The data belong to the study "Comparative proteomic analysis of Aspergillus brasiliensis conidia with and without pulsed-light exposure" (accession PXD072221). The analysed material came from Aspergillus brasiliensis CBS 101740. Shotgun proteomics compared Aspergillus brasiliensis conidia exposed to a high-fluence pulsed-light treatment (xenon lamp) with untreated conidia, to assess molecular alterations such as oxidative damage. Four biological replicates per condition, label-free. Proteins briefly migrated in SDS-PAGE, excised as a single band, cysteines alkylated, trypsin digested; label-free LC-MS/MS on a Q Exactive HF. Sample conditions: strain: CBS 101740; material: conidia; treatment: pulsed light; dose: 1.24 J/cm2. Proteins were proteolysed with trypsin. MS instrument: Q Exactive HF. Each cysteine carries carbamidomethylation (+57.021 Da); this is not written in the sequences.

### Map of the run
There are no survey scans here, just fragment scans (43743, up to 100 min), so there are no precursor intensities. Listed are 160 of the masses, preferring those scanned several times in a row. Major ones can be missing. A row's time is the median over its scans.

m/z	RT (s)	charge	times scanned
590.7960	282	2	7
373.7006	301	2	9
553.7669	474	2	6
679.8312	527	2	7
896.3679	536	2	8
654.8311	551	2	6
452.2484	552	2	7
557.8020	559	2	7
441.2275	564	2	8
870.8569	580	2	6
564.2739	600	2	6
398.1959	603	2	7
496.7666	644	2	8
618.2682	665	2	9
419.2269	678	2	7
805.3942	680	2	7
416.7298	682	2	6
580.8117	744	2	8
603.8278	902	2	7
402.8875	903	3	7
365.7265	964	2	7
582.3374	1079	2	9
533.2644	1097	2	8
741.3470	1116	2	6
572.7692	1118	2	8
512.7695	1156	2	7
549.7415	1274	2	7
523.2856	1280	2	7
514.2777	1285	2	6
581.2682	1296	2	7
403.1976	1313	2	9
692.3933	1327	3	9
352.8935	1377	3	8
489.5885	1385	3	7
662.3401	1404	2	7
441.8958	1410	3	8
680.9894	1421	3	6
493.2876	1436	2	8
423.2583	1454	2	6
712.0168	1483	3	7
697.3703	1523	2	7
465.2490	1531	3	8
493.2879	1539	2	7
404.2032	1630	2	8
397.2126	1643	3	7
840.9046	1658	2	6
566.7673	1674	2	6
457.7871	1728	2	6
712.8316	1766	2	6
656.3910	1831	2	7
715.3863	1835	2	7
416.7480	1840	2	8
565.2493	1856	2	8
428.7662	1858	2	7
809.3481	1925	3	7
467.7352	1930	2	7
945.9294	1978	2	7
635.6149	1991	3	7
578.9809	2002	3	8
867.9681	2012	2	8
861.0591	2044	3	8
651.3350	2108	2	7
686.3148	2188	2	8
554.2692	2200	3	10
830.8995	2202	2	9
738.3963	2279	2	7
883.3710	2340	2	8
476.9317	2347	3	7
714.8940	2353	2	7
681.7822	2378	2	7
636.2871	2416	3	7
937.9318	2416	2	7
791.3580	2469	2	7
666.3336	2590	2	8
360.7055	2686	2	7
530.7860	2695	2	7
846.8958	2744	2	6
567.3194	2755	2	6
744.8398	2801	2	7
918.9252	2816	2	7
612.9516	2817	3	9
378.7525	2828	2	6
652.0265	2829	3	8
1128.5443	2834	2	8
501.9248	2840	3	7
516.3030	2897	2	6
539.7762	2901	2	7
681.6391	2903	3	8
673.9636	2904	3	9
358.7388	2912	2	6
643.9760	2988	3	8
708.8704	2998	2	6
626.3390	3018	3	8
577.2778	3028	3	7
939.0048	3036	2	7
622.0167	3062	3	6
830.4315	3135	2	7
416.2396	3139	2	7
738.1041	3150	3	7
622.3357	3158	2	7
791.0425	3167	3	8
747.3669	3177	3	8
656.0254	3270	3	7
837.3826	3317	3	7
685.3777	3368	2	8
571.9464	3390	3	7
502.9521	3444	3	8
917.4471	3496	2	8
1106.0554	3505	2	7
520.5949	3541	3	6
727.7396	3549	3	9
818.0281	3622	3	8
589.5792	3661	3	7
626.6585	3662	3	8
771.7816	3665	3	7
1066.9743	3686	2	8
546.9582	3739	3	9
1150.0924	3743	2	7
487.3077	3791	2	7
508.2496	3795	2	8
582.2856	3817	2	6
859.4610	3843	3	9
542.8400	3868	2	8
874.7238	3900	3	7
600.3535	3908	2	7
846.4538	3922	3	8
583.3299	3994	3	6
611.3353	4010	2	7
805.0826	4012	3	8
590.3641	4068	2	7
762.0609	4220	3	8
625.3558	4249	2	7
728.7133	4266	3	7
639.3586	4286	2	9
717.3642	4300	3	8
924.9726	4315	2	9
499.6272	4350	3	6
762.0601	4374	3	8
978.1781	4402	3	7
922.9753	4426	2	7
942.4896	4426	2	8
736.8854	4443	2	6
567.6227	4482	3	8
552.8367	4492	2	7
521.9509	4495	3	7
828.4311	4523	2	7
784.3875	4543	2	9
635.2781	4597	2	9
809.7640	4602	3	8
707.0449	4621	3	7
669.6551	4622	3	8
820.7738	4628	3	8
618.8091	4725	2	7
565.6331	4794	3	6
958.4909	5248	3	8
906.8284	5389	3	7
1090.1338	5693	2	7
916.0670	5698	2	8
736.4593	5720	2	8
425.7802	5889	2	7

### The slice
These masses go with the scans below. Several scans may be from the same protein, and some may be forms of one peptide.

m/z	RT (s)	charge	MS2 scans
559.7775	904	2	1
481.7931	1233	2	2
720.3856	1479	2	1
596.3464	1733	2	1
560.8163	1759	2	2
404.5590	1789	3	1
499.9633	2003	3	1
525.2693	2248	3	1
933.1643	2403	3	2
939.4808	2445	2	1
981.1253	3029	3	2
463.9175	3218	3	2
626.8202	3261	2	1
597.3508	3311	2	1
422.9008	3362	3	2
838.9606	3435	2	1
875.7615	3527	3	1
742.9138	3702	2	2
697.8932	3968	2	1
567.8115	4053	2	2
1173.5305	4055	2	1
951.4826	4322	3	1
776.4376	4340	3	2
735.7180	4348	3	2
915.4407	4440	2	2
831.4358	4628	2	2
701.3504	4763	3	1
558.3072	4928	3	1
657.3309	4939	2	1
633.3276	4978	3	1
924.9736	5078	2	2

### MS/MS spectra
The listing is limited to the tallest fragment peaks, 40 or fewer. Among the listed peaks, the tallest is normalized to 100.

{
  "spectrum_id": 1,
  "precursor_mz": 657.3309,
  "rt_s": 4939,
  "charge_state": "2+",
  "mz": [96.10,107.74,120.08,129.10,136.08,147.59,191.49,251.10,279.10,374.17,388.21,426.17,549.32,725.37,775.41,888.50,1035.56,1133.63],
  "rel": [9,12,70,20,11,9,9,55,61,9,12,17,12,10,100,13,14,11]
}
Sequences that fit:
#1 DYFLPEFLNR	0.90
From: Clp R domain-containing protein (ASPBRDRAFT_442369, A0A1L9URA5)
Ion assignments:
mz,ion
549.32,y4
775.41,y6 +PE
388.21,y6^2
888.50,y7 +L
1035.56,y8 +F
279.10,b2 +DY
426.17,b3 +F
251.10,a2
120.08,F immonium
136.08,Y immonium

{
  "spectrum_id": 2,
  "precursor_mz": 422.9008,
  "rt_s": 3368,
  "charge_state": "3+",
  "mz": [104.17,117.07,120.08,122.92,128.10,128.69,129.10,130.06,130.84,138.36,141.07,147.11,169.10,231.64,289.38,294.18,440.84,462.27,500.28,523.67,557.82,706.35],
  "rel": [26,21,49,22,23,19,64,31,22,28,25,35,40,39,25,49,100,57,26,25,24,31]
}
Sequences that fit:
#1 KLYWDVPAFK	0.90
From: Glutathione S-transferase omega-like 2 (ASPBRDRAFT_59296, A0A1L9U5A7)
Ion assignments:
mz,ion
147.11,y1 +K
294.18,y2 +F
462.27,y4 +PA
231.64,y4^2
706.35,b5
129.10,y1-18
120.08,F immonium

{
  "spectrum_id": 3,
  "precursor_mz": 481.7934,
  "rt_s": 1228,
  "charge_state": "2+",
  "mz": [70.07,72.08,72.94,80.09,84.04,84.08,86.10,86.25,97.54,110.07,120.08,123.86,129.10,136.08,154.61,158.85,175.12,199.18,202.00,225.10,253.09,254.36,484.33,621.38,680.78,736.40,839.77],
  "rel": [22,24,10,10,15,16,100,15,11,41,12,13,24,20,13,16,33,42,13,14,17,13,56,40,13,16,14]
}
Sequences that fit:
#1 LIDHPVIR	0.95
From: Cytochrome b5 heme-binding domain-containing protein (ASPBRDRAFT_126574, A0A1L9UHI3)
Ion assignments:
mz,ion
175.12,y1 +R
484.33,y4 +PVI
621.38,y5 +H
736.40,y6 +D
199.18,a2
225.10,int. DH-28
253.09,int. DH
70.07,P immonium
72.08,V immonium
86.10,L/I immonium
110.07,H immonium

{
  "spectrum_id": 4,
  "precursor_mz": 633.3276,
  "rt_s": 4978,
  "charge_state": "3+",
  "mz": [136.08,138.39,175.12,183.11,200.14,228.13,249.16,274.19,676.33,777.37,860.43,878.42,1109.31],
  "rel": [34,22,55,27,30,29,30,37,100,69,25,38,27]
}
Sequences that fit:
#1 QVLNLASFFTTGTDEVR	0.90
From: Obg-like ATPase 1 (ASPBRDRAFT_122179, A0A1L9UQP3)
Ion assignments:
mz,ion
175.12,y1 +R
274.19,y2 +V
676.33,y6
777.37,y7 +T
878.42,y8 +T
228.13,b2 +QV
200.14,a2

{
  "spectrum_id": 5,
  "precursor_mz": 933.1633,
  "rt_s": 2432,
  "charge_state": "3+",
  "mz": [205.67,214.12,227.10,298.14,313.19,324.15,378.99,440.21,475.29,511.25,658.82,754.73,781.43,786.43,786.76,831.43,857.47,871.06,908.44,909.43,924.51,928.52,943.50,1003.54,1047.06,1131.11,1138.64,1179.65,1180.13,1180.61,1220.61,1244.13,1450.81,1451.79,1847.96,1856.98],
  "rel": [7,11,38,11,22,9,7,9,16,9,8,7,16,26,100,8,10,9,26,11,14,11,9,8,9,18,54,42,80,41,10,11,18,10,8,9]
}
Sequences that fit:
#1 AAAPEPPASSAPATQPSKPLAAPVDVASAK	0.90
From: Cytochrome b5 heme-binding domain-containing protein (ASPBRDRAFT_126574, A0A1L9UHI3)
Ion assignments:
mz,ion
475.29,y5
786.43,y8 +PVD
857.47,y9 +A
928.52,y10 +A
1138.64,y12 +PL
1450.81,y15 +PSK
924.51,y19^2
1003.54,y21^2 +SA
1047.06,y22^2 +S
1131.11,y24^2 +PA
1179.65,y25^2 +P
1244.13,y26^2 +E
214.12,b3 +AAA
440.21,b5 +PE
781.43,y16-17^2
298.14,int. APE
313.19,int. PSK
324.15,int. PEP
511.25,int. PPASSA

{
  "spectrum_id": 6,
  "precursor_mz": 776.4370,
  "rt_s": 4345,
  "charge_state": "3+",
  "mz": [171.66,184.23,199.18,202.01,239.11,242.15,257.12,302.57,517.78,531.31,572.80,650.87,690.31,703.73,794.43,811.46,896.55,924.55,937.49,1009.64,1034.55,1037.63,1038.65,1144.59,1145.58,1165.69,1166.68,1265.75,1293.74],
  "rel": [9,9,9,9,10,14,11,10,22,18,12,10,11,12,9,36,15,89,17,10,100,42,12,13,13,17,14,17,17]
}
Sequences that fit:
#1 LLREELGLLQQPGSYVGEVVK	0.90
From: 26S proteasome regulatory subunit 8 homolog (ASPBRDRAFT_114682, A0A1L9UYZ9)
Ion assignments:
mz,ion
531.31,y5
937.49,y9
1034.55,y10 +P
517.78,y10^2
811.46,b7
924.55,b8 +L
1037.63,b9 +L
1165.69,b10 +Q
1293.74,b11 +Q
1144.59,y11-18
1145.58,y11-17
572.80,y11-18^2
794.43,b7-17
199.18,a2
896.55,a8
1009.64,a9
1265.75,a11
242.15,int. LQ
257.12,int. QQ

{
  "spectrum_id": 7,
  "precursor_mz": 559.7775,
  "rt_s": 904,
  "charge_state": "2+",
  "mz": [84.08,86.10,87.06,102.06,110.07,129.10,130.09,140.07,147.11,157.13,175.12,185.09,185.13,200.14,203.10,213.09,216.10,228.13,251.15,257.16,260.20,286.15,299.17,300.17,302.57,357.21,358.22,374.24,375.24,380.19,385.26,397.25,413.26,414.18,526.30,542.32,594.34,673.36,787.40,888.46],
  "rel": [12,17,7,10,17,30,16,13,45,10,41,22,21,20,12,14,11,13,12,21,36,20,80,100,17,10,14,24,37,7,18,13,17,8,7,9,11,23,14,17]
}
Sequences that fit:
#1 ETTNFEHIK	0.99
From: Glutathione S-transferase omega-like 2 (ASPBRDRAFT_59296, A0A1L9U5A7)
Ion assignments:
mz,ion
147.11,y1 +K
260.20,y2 +I
397.25,y3 +H
526.30,y4 +E
673.36,y5 +F
787.40,y6 +N
888.46,y7 +T
129.10,y1-18
130.09,y1-17
213.09,b2-18
102.06,a1
203.10,a2
380.19,int. EHI
414.18,int. FEH
84.08,K-17 immonium
86.10,L/I immonium
87.06,N immonium
110.07,H immonium

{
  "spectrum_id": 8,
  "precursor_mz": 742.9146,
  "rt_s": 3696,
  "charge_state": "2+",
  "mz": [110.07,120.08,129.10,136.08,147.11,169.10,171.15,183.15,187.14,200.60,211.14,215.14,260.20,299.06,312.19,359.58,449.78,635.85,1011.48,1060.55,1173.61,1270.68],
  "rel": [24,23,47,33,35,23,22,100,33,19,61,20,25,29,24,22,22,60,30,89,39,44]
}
Sequences that fit:
#1 ITPLTDEDIQVLK	0.90
From: 26S proteasome regulatory subunit 7 homolog (ASPBRDRAFT_168694, A0A1L9UVK0)
Ion assignments:
mz,ion
147.11,y1 +K
260.20,y2 +L
1060.55,y9
1173.61,y10 +L
1270.68,y11 +P
635.85,y11^2
215.14,b2 +IT
312.19,b3 +P
129.10,y1-18
187.14,a2
183.15,int. PL-28
211.14,int. PL

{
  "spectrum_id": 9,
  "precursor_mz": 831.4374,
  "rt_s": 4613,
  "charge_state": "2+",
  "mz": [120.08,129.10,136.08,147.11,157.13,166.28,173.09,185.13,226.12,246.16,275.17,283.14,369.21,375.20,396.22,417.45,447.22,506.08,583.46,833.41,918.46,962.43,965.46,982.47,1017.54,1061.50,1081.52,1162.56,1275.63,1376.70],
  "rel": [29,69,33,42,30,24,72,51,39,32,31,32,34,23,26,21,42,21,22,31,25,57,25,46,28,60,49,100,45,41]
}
Sequences that fit:
#1 TALTLTVEELTDEAR	0.99
From: Dolichyl-diphosphooligosaccharide--protein glycosyltransferase subunit 1 (ASPBRDRAFT_368215, A0A1L9UUP9)
Ion assignments:
mz,ion
246.16,y2 +AR
375.20,y3 +E
833.41,y7
962.43,y8 +E
1061.50,y9 +V
1162.56,y10 +T
1275.63,y11 +L
1376.70,y12 +T
173.09,b2 +TA
369.21,b4-18
157.13,int. AL-28
185.13,int. AL

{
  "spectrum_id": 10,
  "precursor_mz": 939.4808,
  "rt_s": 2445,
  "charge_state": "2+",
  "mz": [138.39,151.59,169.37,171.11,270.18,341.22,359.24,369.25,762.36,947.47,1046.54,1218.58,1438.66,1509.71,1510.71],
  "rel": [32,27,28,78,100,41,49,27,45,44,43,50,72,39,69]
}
Sequences that fit:
#1 VAVVAGYGDVGKGCADALR	0.99
From: Adenosylhomocysteinase (ASPBRDRAFT_523937, A0A1L9UR08)
Ion assignments:
mz,ion
359.24,y3 +ALR
762.36,y7
947.47,y9 +GK
1046.54,y10 +V
1218.58,y12 +GD
1438.66,y14 +GY
1509.71,y15 +A
171.11,b2 +VA
270.18,b3 +V
369.25,b4 +V
341.22,int. AVVA
1510.71,y15 M+1

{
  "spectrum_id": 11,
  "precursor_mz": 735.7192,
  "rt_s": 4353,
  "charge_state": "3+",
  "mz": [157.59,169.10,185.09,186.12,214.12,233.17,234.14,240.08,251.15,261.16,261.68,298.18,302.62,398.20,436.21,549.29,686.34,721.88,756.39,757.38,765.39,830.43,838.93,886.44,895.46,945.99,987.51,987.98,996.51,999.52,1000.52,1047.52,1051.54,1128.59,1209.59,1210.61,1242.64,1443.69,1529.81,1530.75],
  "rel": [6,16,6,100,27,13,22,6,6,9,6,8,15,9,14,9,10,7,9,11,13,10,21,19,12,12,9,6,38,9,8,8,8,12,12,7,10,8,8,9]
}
Sequences that fit:
#1 NVTTLFSSLDKIEAHLSDSK	0.99
From: Glutathione S-transferase omega-like 2 (ASPBRDRAFT_59296, A0A1L9U5A7)
Ion assignments:
mz,ion
234.14,y2 +SK
436.21,y4 +SD
549.29,y5 +L
686.34,y6 +H
757.38,y7 +A
886.44,y8 +E
999.52,y9 +I
1242.64,y11 +DK
721.88,y13^2 +SL
765.39,y14^2 +S
838.93,y15^2 +F
895.46,y16^2 +L
945.99,y17^2 +T
996.51,y18^2 +T
214.12,b2 +NV
756.39,y14-18^2
830.43,y15-17^2
987.51,y18-18^2
398.20,b4-18
186.12,a2
233.17,int. LF-28
251.15,int. HL
261.16,int. LF

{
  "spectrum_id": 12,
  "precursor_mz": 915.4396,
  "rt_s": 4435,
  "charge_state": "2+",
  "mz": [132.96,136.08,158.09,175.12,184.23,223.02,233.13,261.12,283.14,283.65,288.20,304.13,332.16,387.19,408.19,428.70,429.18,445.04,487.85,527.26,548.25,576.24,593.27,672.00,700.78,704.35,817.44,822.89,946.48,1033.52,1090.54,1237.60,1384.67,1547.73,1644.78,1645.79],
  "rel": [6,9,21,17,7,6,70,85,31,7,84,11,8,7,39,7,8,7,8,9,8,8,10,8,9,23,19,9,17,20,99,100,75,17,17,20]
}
Sequences that fit:
#1 NAPYFFGSEITEADIR	0.99
From: Glutathione S-transferase omega-like 2 (ASPBRDRAFT_59296, A0A1L9U5A7)
Ion assignments:
mz,ion
175.12,y1 +R
288.20,y2 +I
704.35,y6
817.44,y7 +I
946.48,y8 +E
1033.52,y9 +S
1090.54,y10 +G
1237.60,y11 +F
1384.67,y12 +F
1547.73,y13 +Y
1644.78,y14 +P
822.89,y14^2
283.14,b3 +NAP
593.27,b5 +YF
429.18,b4-17
576.24,b5-17
158.09,a2
233.13,int. PY-28
261.12,int. PY
332.16,int. APY
387.19,int. GSEI
408.19,int. PYF
136.08,Y immonium
1645.79,y14 M+1

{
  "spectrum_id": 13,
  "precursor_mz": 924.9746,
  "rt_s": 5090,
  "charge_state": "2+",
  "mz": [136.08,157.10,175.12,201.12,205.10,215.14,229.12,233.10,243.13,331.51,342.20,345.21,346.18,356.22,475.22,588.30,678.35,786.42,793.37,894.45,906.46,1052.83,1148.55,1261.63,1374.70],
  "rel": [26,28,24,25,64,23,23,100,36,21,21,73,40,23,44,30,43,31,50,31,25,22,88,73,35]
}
Sequences that fit:
#1 TMLELLNQLDGFEPTK	0.99
From: 26S proteasome regulatory subunit 8 homolog (ASPBRDRAFT_114682, A0A1L9UYZ9)
Ion assignments:
mz,ion
345.21,y3 +PTK
678.35,y6 +GFE
793.37,y7 +D
906.46,y8 +L
1148.55,y10 +NQ
1261.63,y11 +L
1374.70,y12 +L
233.10,b2 +TM
346.18,b3 +L
475.22,b4 +E
588.30,b5 +L
205.10,a2
201.12,int. LD-28
215.14,int. LE-28
229.12,int. LD
243.13,int. LE
356.22,int. LEL

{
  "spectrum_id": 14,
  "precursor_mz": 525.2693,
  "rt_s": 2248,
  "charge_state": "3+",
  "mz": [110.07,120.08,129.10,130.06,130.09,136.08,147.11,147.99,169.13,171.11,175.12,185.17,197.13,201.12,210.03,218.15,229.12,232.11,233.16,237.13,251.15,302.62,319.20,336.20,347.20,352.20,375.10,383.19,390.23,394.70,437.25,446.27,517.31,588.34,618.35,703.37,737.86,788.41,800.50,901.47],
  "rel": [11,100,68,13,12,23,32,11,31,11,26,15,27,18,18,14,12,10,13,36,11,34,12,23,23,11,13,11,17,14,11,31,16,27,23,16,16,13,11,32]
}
Sequences that fit:
#1 VHVTQEDFDLATAK	0.99
From: 26S proteasome regulatory subunit 8 homolog (ASPBRDRAFT_114682, A0A1L9UYZ9)
Ion assignments:
mz,ion
147.11,y1 +K
218.15,y2 +A
319.20,y3 +T
390.23,y4 +A
618.35,y6 +DL
737.86,y13^2
237.13,b2 +VH
336.20,b3 +V
437.25,b4 +T
129.10,y1-18
130.09,y1-17
201.12,y2-17
110.07,H immonium
120.08,F immonium

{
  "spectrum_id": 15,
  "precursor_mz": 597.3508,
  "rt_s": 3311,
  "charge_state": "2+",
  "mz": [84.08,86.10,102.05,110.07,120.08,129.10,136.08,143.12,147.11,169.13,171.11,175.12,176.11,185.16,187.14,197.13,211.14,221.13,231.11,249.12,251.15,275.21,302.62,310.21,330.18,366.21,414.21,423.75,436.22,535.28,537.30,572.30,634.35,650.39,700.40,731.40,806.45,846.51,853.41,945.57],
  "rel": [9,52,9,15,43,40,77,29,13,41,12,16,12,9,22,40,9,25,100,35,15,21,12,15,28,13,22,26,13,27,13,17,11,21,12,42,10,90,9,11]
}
Sequences that fit:
#1 FTVPVLFDKK	0.99
From: Glutathione S-transferase omega-like 2 (ASPBRDRAFT_59296, A0A1L9U5A7)
Ion assignments:
mz,ion
147.11,y1 +K
275.21,y2 +K
537.30,y4 +FD
650.39,y5 +L
846.51,y7 +PV
423.75,y7^2
945.57,y8 +V
249.12,b2 +FT
129.10,y1-18
231.11,b2-18
330.18,b3-18
221.13,a2
169.13,int. VP-28
197.13,int. VP
310.21,int. PVL
572.30,int. PVLFD
700.40,int. PVLFDK
84.08,K-17 immonium
86.10,L/I immonium
120.08,F immonium

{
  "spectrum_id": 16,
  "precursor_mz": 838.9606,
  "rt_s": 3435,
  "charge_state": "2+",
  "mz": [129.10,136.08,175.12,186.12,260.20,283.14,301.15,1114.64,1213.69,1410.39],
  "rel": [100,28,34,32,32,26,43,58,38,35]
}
Sequences that fit:
#1 GKDYVVEDGDILLIK	0.90
From: Obg-like ATPase 1 (ASPBRDRAFT_122179, A0A1L9UQP3)
Ion assignments:
mz,ion
260.20,y2 +IK
1114.64,y10
1213.69,y11 +V
186.12,b2 +GK
301.15,b3 +D
129.10,y1-18
283.14,b3-18
136.08,Y immonium

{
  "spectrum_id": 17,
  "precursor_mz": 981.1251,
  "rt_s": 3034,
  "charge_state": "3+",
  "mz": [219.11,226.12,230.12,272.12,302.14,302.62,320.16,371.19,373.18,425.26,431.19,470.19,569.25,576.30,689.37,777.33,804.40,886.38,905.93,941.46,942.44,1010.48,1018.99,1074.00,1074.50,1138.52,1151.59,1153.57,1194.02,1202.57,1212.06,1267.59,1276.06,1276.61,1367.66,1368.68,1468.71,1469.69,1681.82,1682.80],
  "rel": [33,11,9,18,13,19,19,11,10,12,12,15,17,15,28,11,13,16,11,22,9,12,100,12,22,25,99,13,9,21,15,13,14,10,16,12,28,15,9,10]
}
Sequences that fit:
#1 FATAEEQQPEENVTTDPLHDYTHLR	0.99
From: Glutathione S-transferase omega-like 2 (ASPBRDRAFT_59296, A0A1L9U5A7)
Ion assignments:
mz,ion
425.26,y3 +HLR
689.37,y5 +YT
804.40,y6 +D
941.46,y7 +H
1151.59,y9 +PL
576.30,y9^2
1367.66,y11 +TD
1468.71,y12 +T
1681.82,y14 +NV
905.93,y15^2 +E
1018.99,y17^2 +PE
1276.06,y21^2
219.11,b2 +FA
320.16,b3 +T
777.33,b7
1010.48,y17-17^2
1074.00,y18-18^2
1074.50,y18-17^2
1138.52,y19-17^2
1202.57,y20-18^2
373.18,b4-18
226.12,int. QP

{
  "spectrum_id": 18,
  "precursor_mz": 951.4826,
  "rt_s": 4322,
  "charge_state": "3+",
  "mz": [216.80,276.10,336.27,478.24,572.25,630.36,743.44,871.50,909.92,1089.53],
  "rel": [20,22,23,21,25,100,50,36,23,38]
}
Sequences that fit:
#1 LTDNFNRVEWTISNYQQLPSSAIR	0.60
From: Dolichyl-diphosphooligosaccharide--protein glycosyltransferase subunit 1 (ASPBRDRAFT_368215, A0A1L9UUP9), if the peptide is right
Ion assignments:
mz,ion
630.36,y6
743.44,y7 +L
871.50,y8 +Q
1089.53,b9

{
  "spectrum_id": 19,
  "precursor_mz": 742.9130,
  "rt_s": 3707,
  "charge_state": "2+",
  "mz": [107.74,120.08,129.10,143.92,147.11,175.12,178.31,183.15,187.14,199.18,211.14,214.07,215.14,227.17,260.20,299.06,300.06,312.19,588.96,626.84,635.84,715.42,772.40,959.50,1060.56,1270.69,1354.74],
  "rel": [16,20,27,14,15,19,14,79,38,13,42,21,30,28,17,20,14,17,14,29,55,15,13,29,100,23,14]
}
The same precursor as scan 8 and at about the same time. The peaks in common include scan 8's b2, b3, y1, y2, y9, y11 and y11^2.
Sequences that fit:
#1 ITPLTDEDIQVLK	0.99
From: 26S proteasome regulatory subunit 7 homolog (ASPBRDRAFT_168694, A0A1L9UVK0)
Ion assignments:
mz,ion
147.11,y1 +K
260.20,y2 +L
715.42,y6
959.50,y8 +DE
1060.56,y9 +T
1270.69,y11 +PL
635.84,y11^2
215.14,b2 +IT
312.19,b3 +P
129.10,y1-18
626.84,y11-18^2
187.14,a2
183.15,int. PL-28
211.14,int. PL

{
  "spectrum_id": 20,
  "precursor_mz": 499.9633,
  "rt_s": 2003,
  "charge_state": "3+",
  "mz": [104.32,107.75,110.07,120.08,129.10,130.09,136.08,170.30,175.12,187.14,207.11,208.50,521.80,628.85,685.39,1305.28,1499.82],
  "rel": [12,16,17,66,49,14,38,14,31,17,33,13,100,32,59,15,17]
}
Sequences that fit:
#1 KIVDLRLEEVQR	0.90
From: Clp R domain-containing protein (ASPBRDRAFT_442369, A0A1L9URA5)
Ion assignments:
mz,ion
175.12,y1 +R
521.80,y8^2
628.85,y10^2 +VD
685.39,y11^2 +I

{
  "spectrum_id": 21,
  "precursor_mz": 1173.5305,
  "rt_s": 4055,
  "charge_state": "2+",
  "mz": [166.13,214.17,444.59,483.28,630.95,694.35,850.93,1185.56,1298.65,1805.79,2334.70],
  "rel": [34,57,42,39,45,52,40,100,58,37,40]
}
Sequences that fit:
#1 SEIDSSNEWIYNDVNNGVYK	0.60
From: Glutathione S-transferase omega-like 2 (ASPBRDRAFT_59296, A0A1L9U5A7), if the peptide is right
Ion assignments:
mz,ion
694.35,y6
1185.56,y10
1298.65,y11 +I

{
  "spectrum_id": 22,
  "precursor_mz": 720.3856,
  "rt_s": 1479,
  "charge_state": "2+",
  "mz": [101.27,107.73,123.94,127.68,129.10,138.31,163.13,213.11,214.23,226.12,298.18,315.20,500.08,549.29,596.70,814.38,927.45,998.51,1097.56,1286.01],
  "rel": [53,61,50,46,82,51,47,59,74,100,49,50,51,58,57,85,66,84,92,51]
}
Sequences that fit:
#1 GSVVVALAHSNTER	0.90
From: NGG1 interacting factor Nif3 (ASPBRDRAFT_121884, A0A1L9UNI7)
Ion assignments:
mz,ion
814.38,y7
927.45,y8 +L
998.51,y9 +A
1097.56,y10 +V
549.29,y10^2
226.12,b3-18

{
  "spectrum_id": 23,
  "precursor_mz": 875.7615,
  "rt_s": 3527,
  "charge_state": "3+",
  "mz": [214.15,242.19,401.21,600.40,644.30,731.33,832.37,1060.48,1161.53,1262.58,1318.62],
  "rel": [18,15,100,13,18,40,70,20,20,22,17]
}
Sequences that fit:
#1 IKFPSTNVPDYTTTDLTSGADPER	0.90
From: Dolichyl-diphosphooligosaccharide--protein glycosyltransferase subunit 1 (ASPBRDRAFT_368215, A0A1L9UUP9)
Ion assignments:
mz,ion
401.21,y3 +PER
644.30,y6 +GAD
731.33,y7 +S
832.37,y8 +T
1060.48,y10 +DL
1161.53,y11 +T
1262.58,y12 +T
242.19,b2 +IK

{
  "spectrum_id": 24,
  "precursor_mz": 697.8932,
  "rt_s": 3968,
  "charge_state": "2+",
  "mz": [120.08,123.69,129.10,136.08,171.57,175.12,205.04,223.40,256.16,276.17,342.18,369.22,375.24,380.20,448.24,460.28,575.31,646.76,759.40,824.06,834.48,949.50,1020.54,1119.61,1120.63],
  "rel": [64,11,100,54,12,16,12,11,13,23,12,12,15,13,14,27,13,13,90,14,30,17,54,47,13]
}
Sequences that fit:
#1 FKVADISLAAFGR	0.90
From: Adenosylhomocysteinase (ASPBRDRAFT_523937, A0A1L9UR08)
Ion assignments:
mz,ion
175.12,y1 +R
834.48,y8
949.50,y9 +D
1020.54,y10 +A
1119.61,y11 +V
276.17,b2 +FK
375.24,b3 +V
256.16,int. LAA
120.08,F immonium

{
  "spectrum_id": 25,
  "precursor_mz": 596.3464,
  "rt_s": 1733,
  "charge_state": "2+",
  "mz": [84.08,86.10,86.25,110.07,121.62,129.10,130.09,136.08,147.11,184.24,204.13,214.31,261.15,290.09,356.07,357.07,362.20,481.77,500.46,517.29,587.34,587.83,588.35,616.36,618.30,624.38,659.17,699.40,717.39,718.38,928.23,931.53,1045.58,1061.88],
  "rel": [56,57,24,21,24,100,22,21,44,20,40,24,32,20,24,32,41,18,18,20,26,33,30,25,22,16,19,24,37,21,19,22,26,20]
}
Sequences that fit:
#1 RFVNVTLTGGK	0.99
From: 40S ribosomal protein S30 (ASPBRDRAFT_190870, A0A1L9V0T8)
Ion assignments:
mz,ion
147.11,y1 +K
204.13,y2 +G
261.15,y3 +G
362.20,y4 +T
517.29,b4
616.36,b5 +V
931.53,b8 +TLT
1045.58,b10 +GG
129.10,y1-18
130.09,y1-17
699.40,b6-18
587.34,prec-18^2
587.83,prec-17^2
84.08,K-17 immonium
86.10,L/I immonium

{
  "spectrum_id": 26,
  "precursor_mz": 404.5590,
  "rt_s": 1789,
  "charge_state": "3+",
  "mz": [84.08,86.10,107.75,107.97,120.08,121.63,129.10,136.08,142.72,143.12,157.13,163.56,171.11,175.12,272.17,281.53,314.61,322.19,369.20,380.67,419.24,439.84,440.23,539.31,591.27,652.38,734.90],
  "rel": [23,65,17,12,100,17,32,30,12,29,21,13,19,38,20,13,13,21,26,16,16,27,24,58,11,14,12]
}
Sequences that fit:
#1 VAFGNAIVAGHR	0.99
From: Cytidine deaminase (ASPBRDRAFT_189377, A0A1L9U2S1)
Ion assignments:
mz,ion
175.12,y1 +R
369.20,y3 +GH
440.23,y4 +A
539.31,y5 +V
652.38,y6 +I
419.24,y8^2 +NA
171.11,b2 +VA
143.12,a2
86.10,L/I immonium
120.08,F immonium

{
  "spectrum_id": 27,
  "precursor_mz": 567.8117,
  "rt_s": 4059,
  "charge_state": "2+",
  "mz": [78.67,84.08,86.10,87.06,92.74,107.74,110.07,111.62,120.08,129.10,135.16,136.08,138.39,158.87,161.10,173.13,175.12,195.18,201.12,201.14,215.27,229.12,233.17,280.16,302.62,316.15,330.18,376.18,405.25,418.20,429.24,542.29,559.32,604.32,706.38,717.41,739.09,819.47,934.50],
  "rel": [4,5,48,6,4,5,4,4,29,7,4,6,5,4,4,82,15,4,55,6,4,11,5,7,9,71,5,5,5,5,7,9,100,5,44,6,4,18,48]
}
Sequences that fit:
#1 SLDLFPSSLR	0.99
From: Glutathione S-transferase omega-like 2 (ASPBRDRAFT_59296, A0A1L9U5A7)
Ion assignments:
mz,ion
175.12,y1 +R
559.32,y5
280.16,y5^2
706.38,y6 +F
819.47,y7 +L
934.50,y8 +D
201.12,b2 +SL
316.15,b3 +D
429.24,b4 +L
542.29,y5-17
173.13,a2
229.12,int. LD
376.18,int. DLF
86.10,L/I immonium
120.08,F immonium

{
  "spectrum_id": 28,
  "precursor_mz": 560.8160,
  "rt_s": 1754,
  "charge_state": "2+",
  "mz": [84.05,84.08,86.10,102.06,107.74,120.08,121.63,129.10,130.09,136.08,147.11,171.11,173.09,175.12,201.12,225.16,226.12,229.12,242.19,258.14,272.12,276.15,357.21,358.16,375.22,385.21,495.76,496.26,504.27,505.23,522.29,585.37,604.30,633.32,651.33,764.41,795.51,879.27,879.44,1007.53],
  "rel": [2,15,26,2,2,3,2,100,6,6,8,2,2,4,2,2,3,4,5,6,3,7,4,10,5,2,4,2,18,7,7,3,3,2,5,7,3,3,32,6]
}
Sequences that fit:
#1 IKDIEFVEK	0.99
From: Obg-like ATPase 1 (ASPBRDRAFT_122179, A0A1L9UQP3)
Ion assignments:
mz,ion
147.11,y1 +K
276.15,y2 +E
375.22,y3 +V
522.29,y4 +F
651.33,y5 +E
764.41,y6 +I
879.44,y7 +D
1007.53,y8 +K
504.27,y8^2
242.19,b2 +IK
357.21,b3 +D
129.10,y1-18
130.09,y1-17
258.14,y2-18
495.76,y8-17^2
225.16,b2-17
201.12,int. DI-28
229.12,int. DI
358.16,int. DIE
505.23,int. DIEF
84.05,E-18 immonium
84.08,K-17 immonium
86.10,L/I immonium
102.06,E immonium
120.08,F immonium

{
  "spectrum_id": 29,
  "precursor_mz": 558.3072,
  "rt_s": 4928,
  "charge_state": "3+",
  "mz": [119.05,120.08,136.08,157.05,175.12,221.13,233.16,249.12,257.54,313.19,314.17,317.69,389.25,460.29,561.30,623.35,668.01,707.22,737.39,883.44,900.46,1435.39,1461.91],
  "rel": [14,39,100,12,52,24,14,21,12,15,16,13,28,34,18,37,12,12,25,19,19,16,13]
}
Sequences that fit:
#1 TFIQAIVYNYATLR	0.99
From: Obg-like ATPase 1 (ASPBRDRAFT_122179, A0A1L9UQP3)
Ion assignments:
mz,ion
175.12,y1 +R
389.25,y3 +TL
460.29,y4 +A
623.35,y5 +Y
737.39,y6 +N
900.46,y7 +Y
249.12,b2 +TF
561.30,b5 +IQA
221.13,a2
313.19,int. IQA
120.08,F immonium
136.08,Y immonium

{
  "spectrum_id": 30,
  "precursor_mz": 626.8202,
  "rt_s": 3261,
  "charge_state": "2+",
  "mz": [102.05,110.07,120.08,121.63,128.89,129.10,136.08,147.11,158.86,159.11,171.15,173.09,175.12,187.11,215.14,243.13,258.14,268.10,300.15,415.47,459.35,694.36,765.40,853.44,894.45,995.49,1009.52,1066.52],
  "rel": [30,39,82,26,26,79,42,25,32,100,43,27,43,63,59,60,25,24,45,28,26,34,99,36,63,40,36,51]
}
Sequences that fit:
#1 SVATEAGMFAIR	0.99
From: 26S proteasome regulatory subunit 7 homolog (ASPBRDRAFT_168694, A0A1L9UVK0)
Ion assignments:
mz,ion
175.12,y1 +R
694.36,y6
765.40,y7 +A
894.45,y8 +E
995.49,y9 +T
1066.52,y10 +A
187.11,b2 +SV
258.14,b3 +A
159.11,a2
173.09,int. AT
102.05,E immonium
120.08,F immonium

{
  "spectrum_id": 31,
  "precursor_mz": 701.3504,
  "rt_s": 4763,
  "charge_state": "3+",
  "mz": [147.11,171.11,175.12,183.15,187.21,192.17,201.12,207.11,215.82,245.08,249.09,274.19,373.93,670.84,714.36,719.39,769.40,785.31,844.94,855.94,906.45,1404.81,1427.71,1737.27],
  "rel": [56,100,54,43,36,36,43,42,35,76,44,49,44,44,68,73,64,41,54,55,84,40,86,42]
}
Sequences that fit:
#1 GLEDFISFTSVHWHLGEK	0.90
From: Glutathione S-transferase omega-like 2 (ASPBRDRAFT_59296, A0A1L9U5A7)
Ion assignments:
mz,ion
147.11,y1 +K
769.40,y6
906.45,y7 +H
670.84,y11^2
1427.71,y12 +S
714.36,y12^2
171.11,b2 +GL

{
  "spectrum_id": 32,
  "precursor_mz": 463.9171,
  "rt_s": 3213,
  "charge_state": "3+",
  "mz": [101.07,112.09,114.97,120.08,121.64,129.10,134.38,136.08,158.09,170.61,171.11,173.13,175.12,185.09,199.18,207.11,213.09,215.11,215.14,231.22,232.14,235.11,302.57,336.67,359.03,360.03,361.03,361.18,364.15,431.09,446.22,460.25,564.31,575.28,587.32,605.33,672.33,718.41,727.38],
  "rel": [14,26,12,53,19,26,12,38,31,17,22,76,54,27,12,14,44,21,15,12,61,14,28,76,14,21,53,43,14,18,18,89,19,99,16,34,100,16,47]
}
Sequences that fit:
#1 KIEFSLPDVEGR	0.99
From: 26S proteasome regulatory subunit 7 homolog (ASPBRDRAFT_168694, A0A1L9UVK0)
Ion assignments:
mz,ion
175.12,y1 +R
232.14,y2 +G
361.18,y3 +E
460.25,y4 +V
575.28,y5 +D
672.33,y6 +P
336.67,y6^2
605.33,b5
718.41,b6 +L
158.09,y1-17
215.11,y2-17
587.32,b5-18
185.09,int. PD-28
207.11,int. FS-28
213.09,int. PD
235.11,int. FS
364.15,int. EFS
112.09,R-17 immonium
120.08,F immonium

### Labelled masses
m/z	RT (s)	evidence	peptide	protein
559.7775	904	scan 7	ETTNFEHIK	Glutathione S-transferase omega-like 2 (A0A1L9U5A7)
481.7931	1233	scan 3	LIDHPVIR	Cytochrome b5 heme-binding domain-containing protein (A0A1L9UHI3)
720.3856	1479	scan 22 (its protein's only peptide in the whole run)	GSVVVALAHSNTER	NGG1 interacting factor Nif3 (A0A1L9UNI7) (rests on one peptide)
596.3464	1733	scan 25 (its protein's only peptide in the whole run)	RFVNVTLTGGK	40S ribosomal protein S30 (A0A1L9V0T8) (rests on one peptide)
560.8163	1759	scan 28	IKDIEFVEK	Obg-like ATPase 1 (A0A1L9UQP3)
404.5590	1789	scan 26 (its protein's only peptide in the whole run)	VAFGNAIVAGHR	Cytidine deaminase (A0A1L9U2S1) (rests on one peptide)
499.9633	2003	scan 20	KIVDLRLEEVQR	Clp R domain-containing protein (A0A1L9URA5)
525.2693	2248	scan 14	VHVTQEDFDLATAK	26S proteasome regulatory subunit 8 homolog (A0A1L9UYZ9)
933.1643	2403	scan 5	AAAPEPPASSAPATQPSKPLAAPVDVASAK	Cytochrome b5 heme-binding domain-containing protein (A0A1L9UHI3)
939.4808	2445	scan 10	VAVVAGYGDVGKGCADALR	Adenosylhomocysteinase (A0A1L9UR08)
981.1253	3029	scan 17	FATAEEQQPEENVTTDPLHDYTHLR	Glutathione S-transferase omega-like 2 (A0A1L9U5A7)
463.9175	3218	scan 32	KIEFSLPDVEGR	26S proteasome regulatory subunit 7 homolog (A0A1L9UVK0)
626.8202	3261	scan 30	SVATEAGMFAIR	26S proteasome regulatory subunit 7 homolog (A0A1L9UVK0)
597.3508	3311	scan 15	FTVPVLFDKK	Glutathione S-transferase omega-like 2 (A0A1L9U5A7)
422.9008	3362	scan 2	KLYWDVPAFK	Glutathione S-transferase omega-like 2 (A0A1L9U5A7)
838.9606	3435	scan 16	GKDYVVEDGDILLIK	Obg-like ATPase 1 (A0A1L9UQP3)
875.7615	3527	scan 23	IKFPSTNVPDYTTTDLTSGADPER	Dolichyl-diphosphooligosaccharide--protein glycosyltransferase subunit 1 (A0A1L9UUP9)
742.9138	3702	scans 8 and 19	ITPLTDEDIQVLK	26S proteasome regulatory subunit 7 homolog (A0A1L9UVK0)
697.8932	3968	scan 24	FKVADISLAAFGR	Adenosylhomocysteinase (A0A1L9UR08)
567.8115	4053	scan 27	SLDLFPSSLR	Glutathione S-transferase omega-like 2 (A0A1L9U5A7)
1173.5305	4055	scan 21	SEIDSSNEWIYNDVNNGVYK (uncertain)	Glutathione S-transferase omega-like 2 (A0A1L9U5A7), if the peptide is right
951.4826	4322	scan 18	LTDNFNRVEWTISNYQQLPSSAIR (uncertain)	Dolichyl-diphosphooligosaccharide--protein glycosyltransferase subunit 1 (A0A1L9UUP9), if the peptide is right
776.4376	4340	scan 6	LLREELGLLQQPGSYVGEVVK	26S proteasome regulatory subunit 8 homolog (A0A1L9UYZ9)
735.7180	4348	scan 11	NVTTLFSSLDKIEAHLSDSK	Glutathione S-transferase omega-like 2 (A0A1L9U5A7)
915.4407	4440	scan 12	NAPYFFGSEITEADIR	Glutathione S-transferase omega-like 2 (A0A1L9U5A7)
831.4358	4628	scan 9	TALTLTVEELTDEAR	Dolichyl-diphosphooligosaccharide--protein glycosyltransferase subunit 1 (A0A1L9UUP9)
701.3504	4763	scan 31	GLEDFISFTSVHWHLGEK	Glutathione S-transferase omega-like 2 (A0A1L9U5A7)
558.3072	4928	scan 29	TFIQAIVYNYATLR	Obg-like ATPase 1 (A0A1L9UQP3)
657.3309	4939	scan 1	DYFLPEFLNR	Clp R domain-containing protein (A0A1L9URA5)
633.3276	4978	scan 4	QVLNLASFFTTGTDEVR	Obg-like ATPase 1 (A0A1L9UQP3)
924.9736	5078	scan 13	TMLELLNQLDGFEPTK	26S proteasome regulatory subunit 8 homolog (A0A1L9UYZ9)

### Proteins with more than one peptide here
- Scans 1 and 20: 2 peptides of Clp R domain-containing protein (ASPBRDRAFT_442369, A0A1L9URA5). These scans cover residues 782-791 and 808-819 of its 929 residues.
- Scans 2, 7, 11, 12, 15, 17, 27 and 31: 8 peptides of Glutathione S-transferase omega-like 2 (ASPBRDRAFT_59296, A0A1L9U5A7). These scans cover residues 1181-1198, 1202-1226, 1240-1249, 1279-1288, 1321-1356 and 1392-1410 of its 1447 residues. Scan 21 may belong here too.
- Scans 3 and 5: 2 peptides of Cytochrome b5 heme-binding domain-containing protein (ASPBRDRAFT_126574, A0A1L9UHI3). These scans cover residues 82-111 and 423-430 of its 545 residues.
- Scans 4, 16, 28 and 29: 4 peptides of Obg-like ATPase 1 (ASPBRDRAFT_122179, A0A1L9UQP3). These scans cover residues 153-161, 303-319, 343-356 and 374-388 of its 579 residues.
- Scans 6, 13 and 14: 3 peptides of 26S proteasome regulatory subunit 8 homolog (ASPBRDRAFT_114682, A0A1L9UYZ9). These scans cover residues 41-61, 255-270 and 359-372 of its 389 residues.
- Scans 8, 19, 30 and 32: 3 peptides of 26S proteasome regulatory subunit 7 homolog (ASPBRDRAFT_168694, A0A1L9UVK0). These scans cover residues 26-38, 346-357 and 393-404 of its 439 residues.
- Scans 9 and 23: 2 peptides of Dolichyl-diphosphooligosaccharide--protein glycosyltransferase subunit 1 (ASPBRDRAFT_368215, A0A1L9UUP9). These scans cover residues 185-208 and 443-457 of its 469 residues. Scan 18 may belong here too.
- Scans 10 and 24: 2 peptides of Adenosylhomocysteinase (ASPBRDRAFT_523937, A0A1L9UR08). These scans cover residues 8-20 and 218-236 of its 449 residues.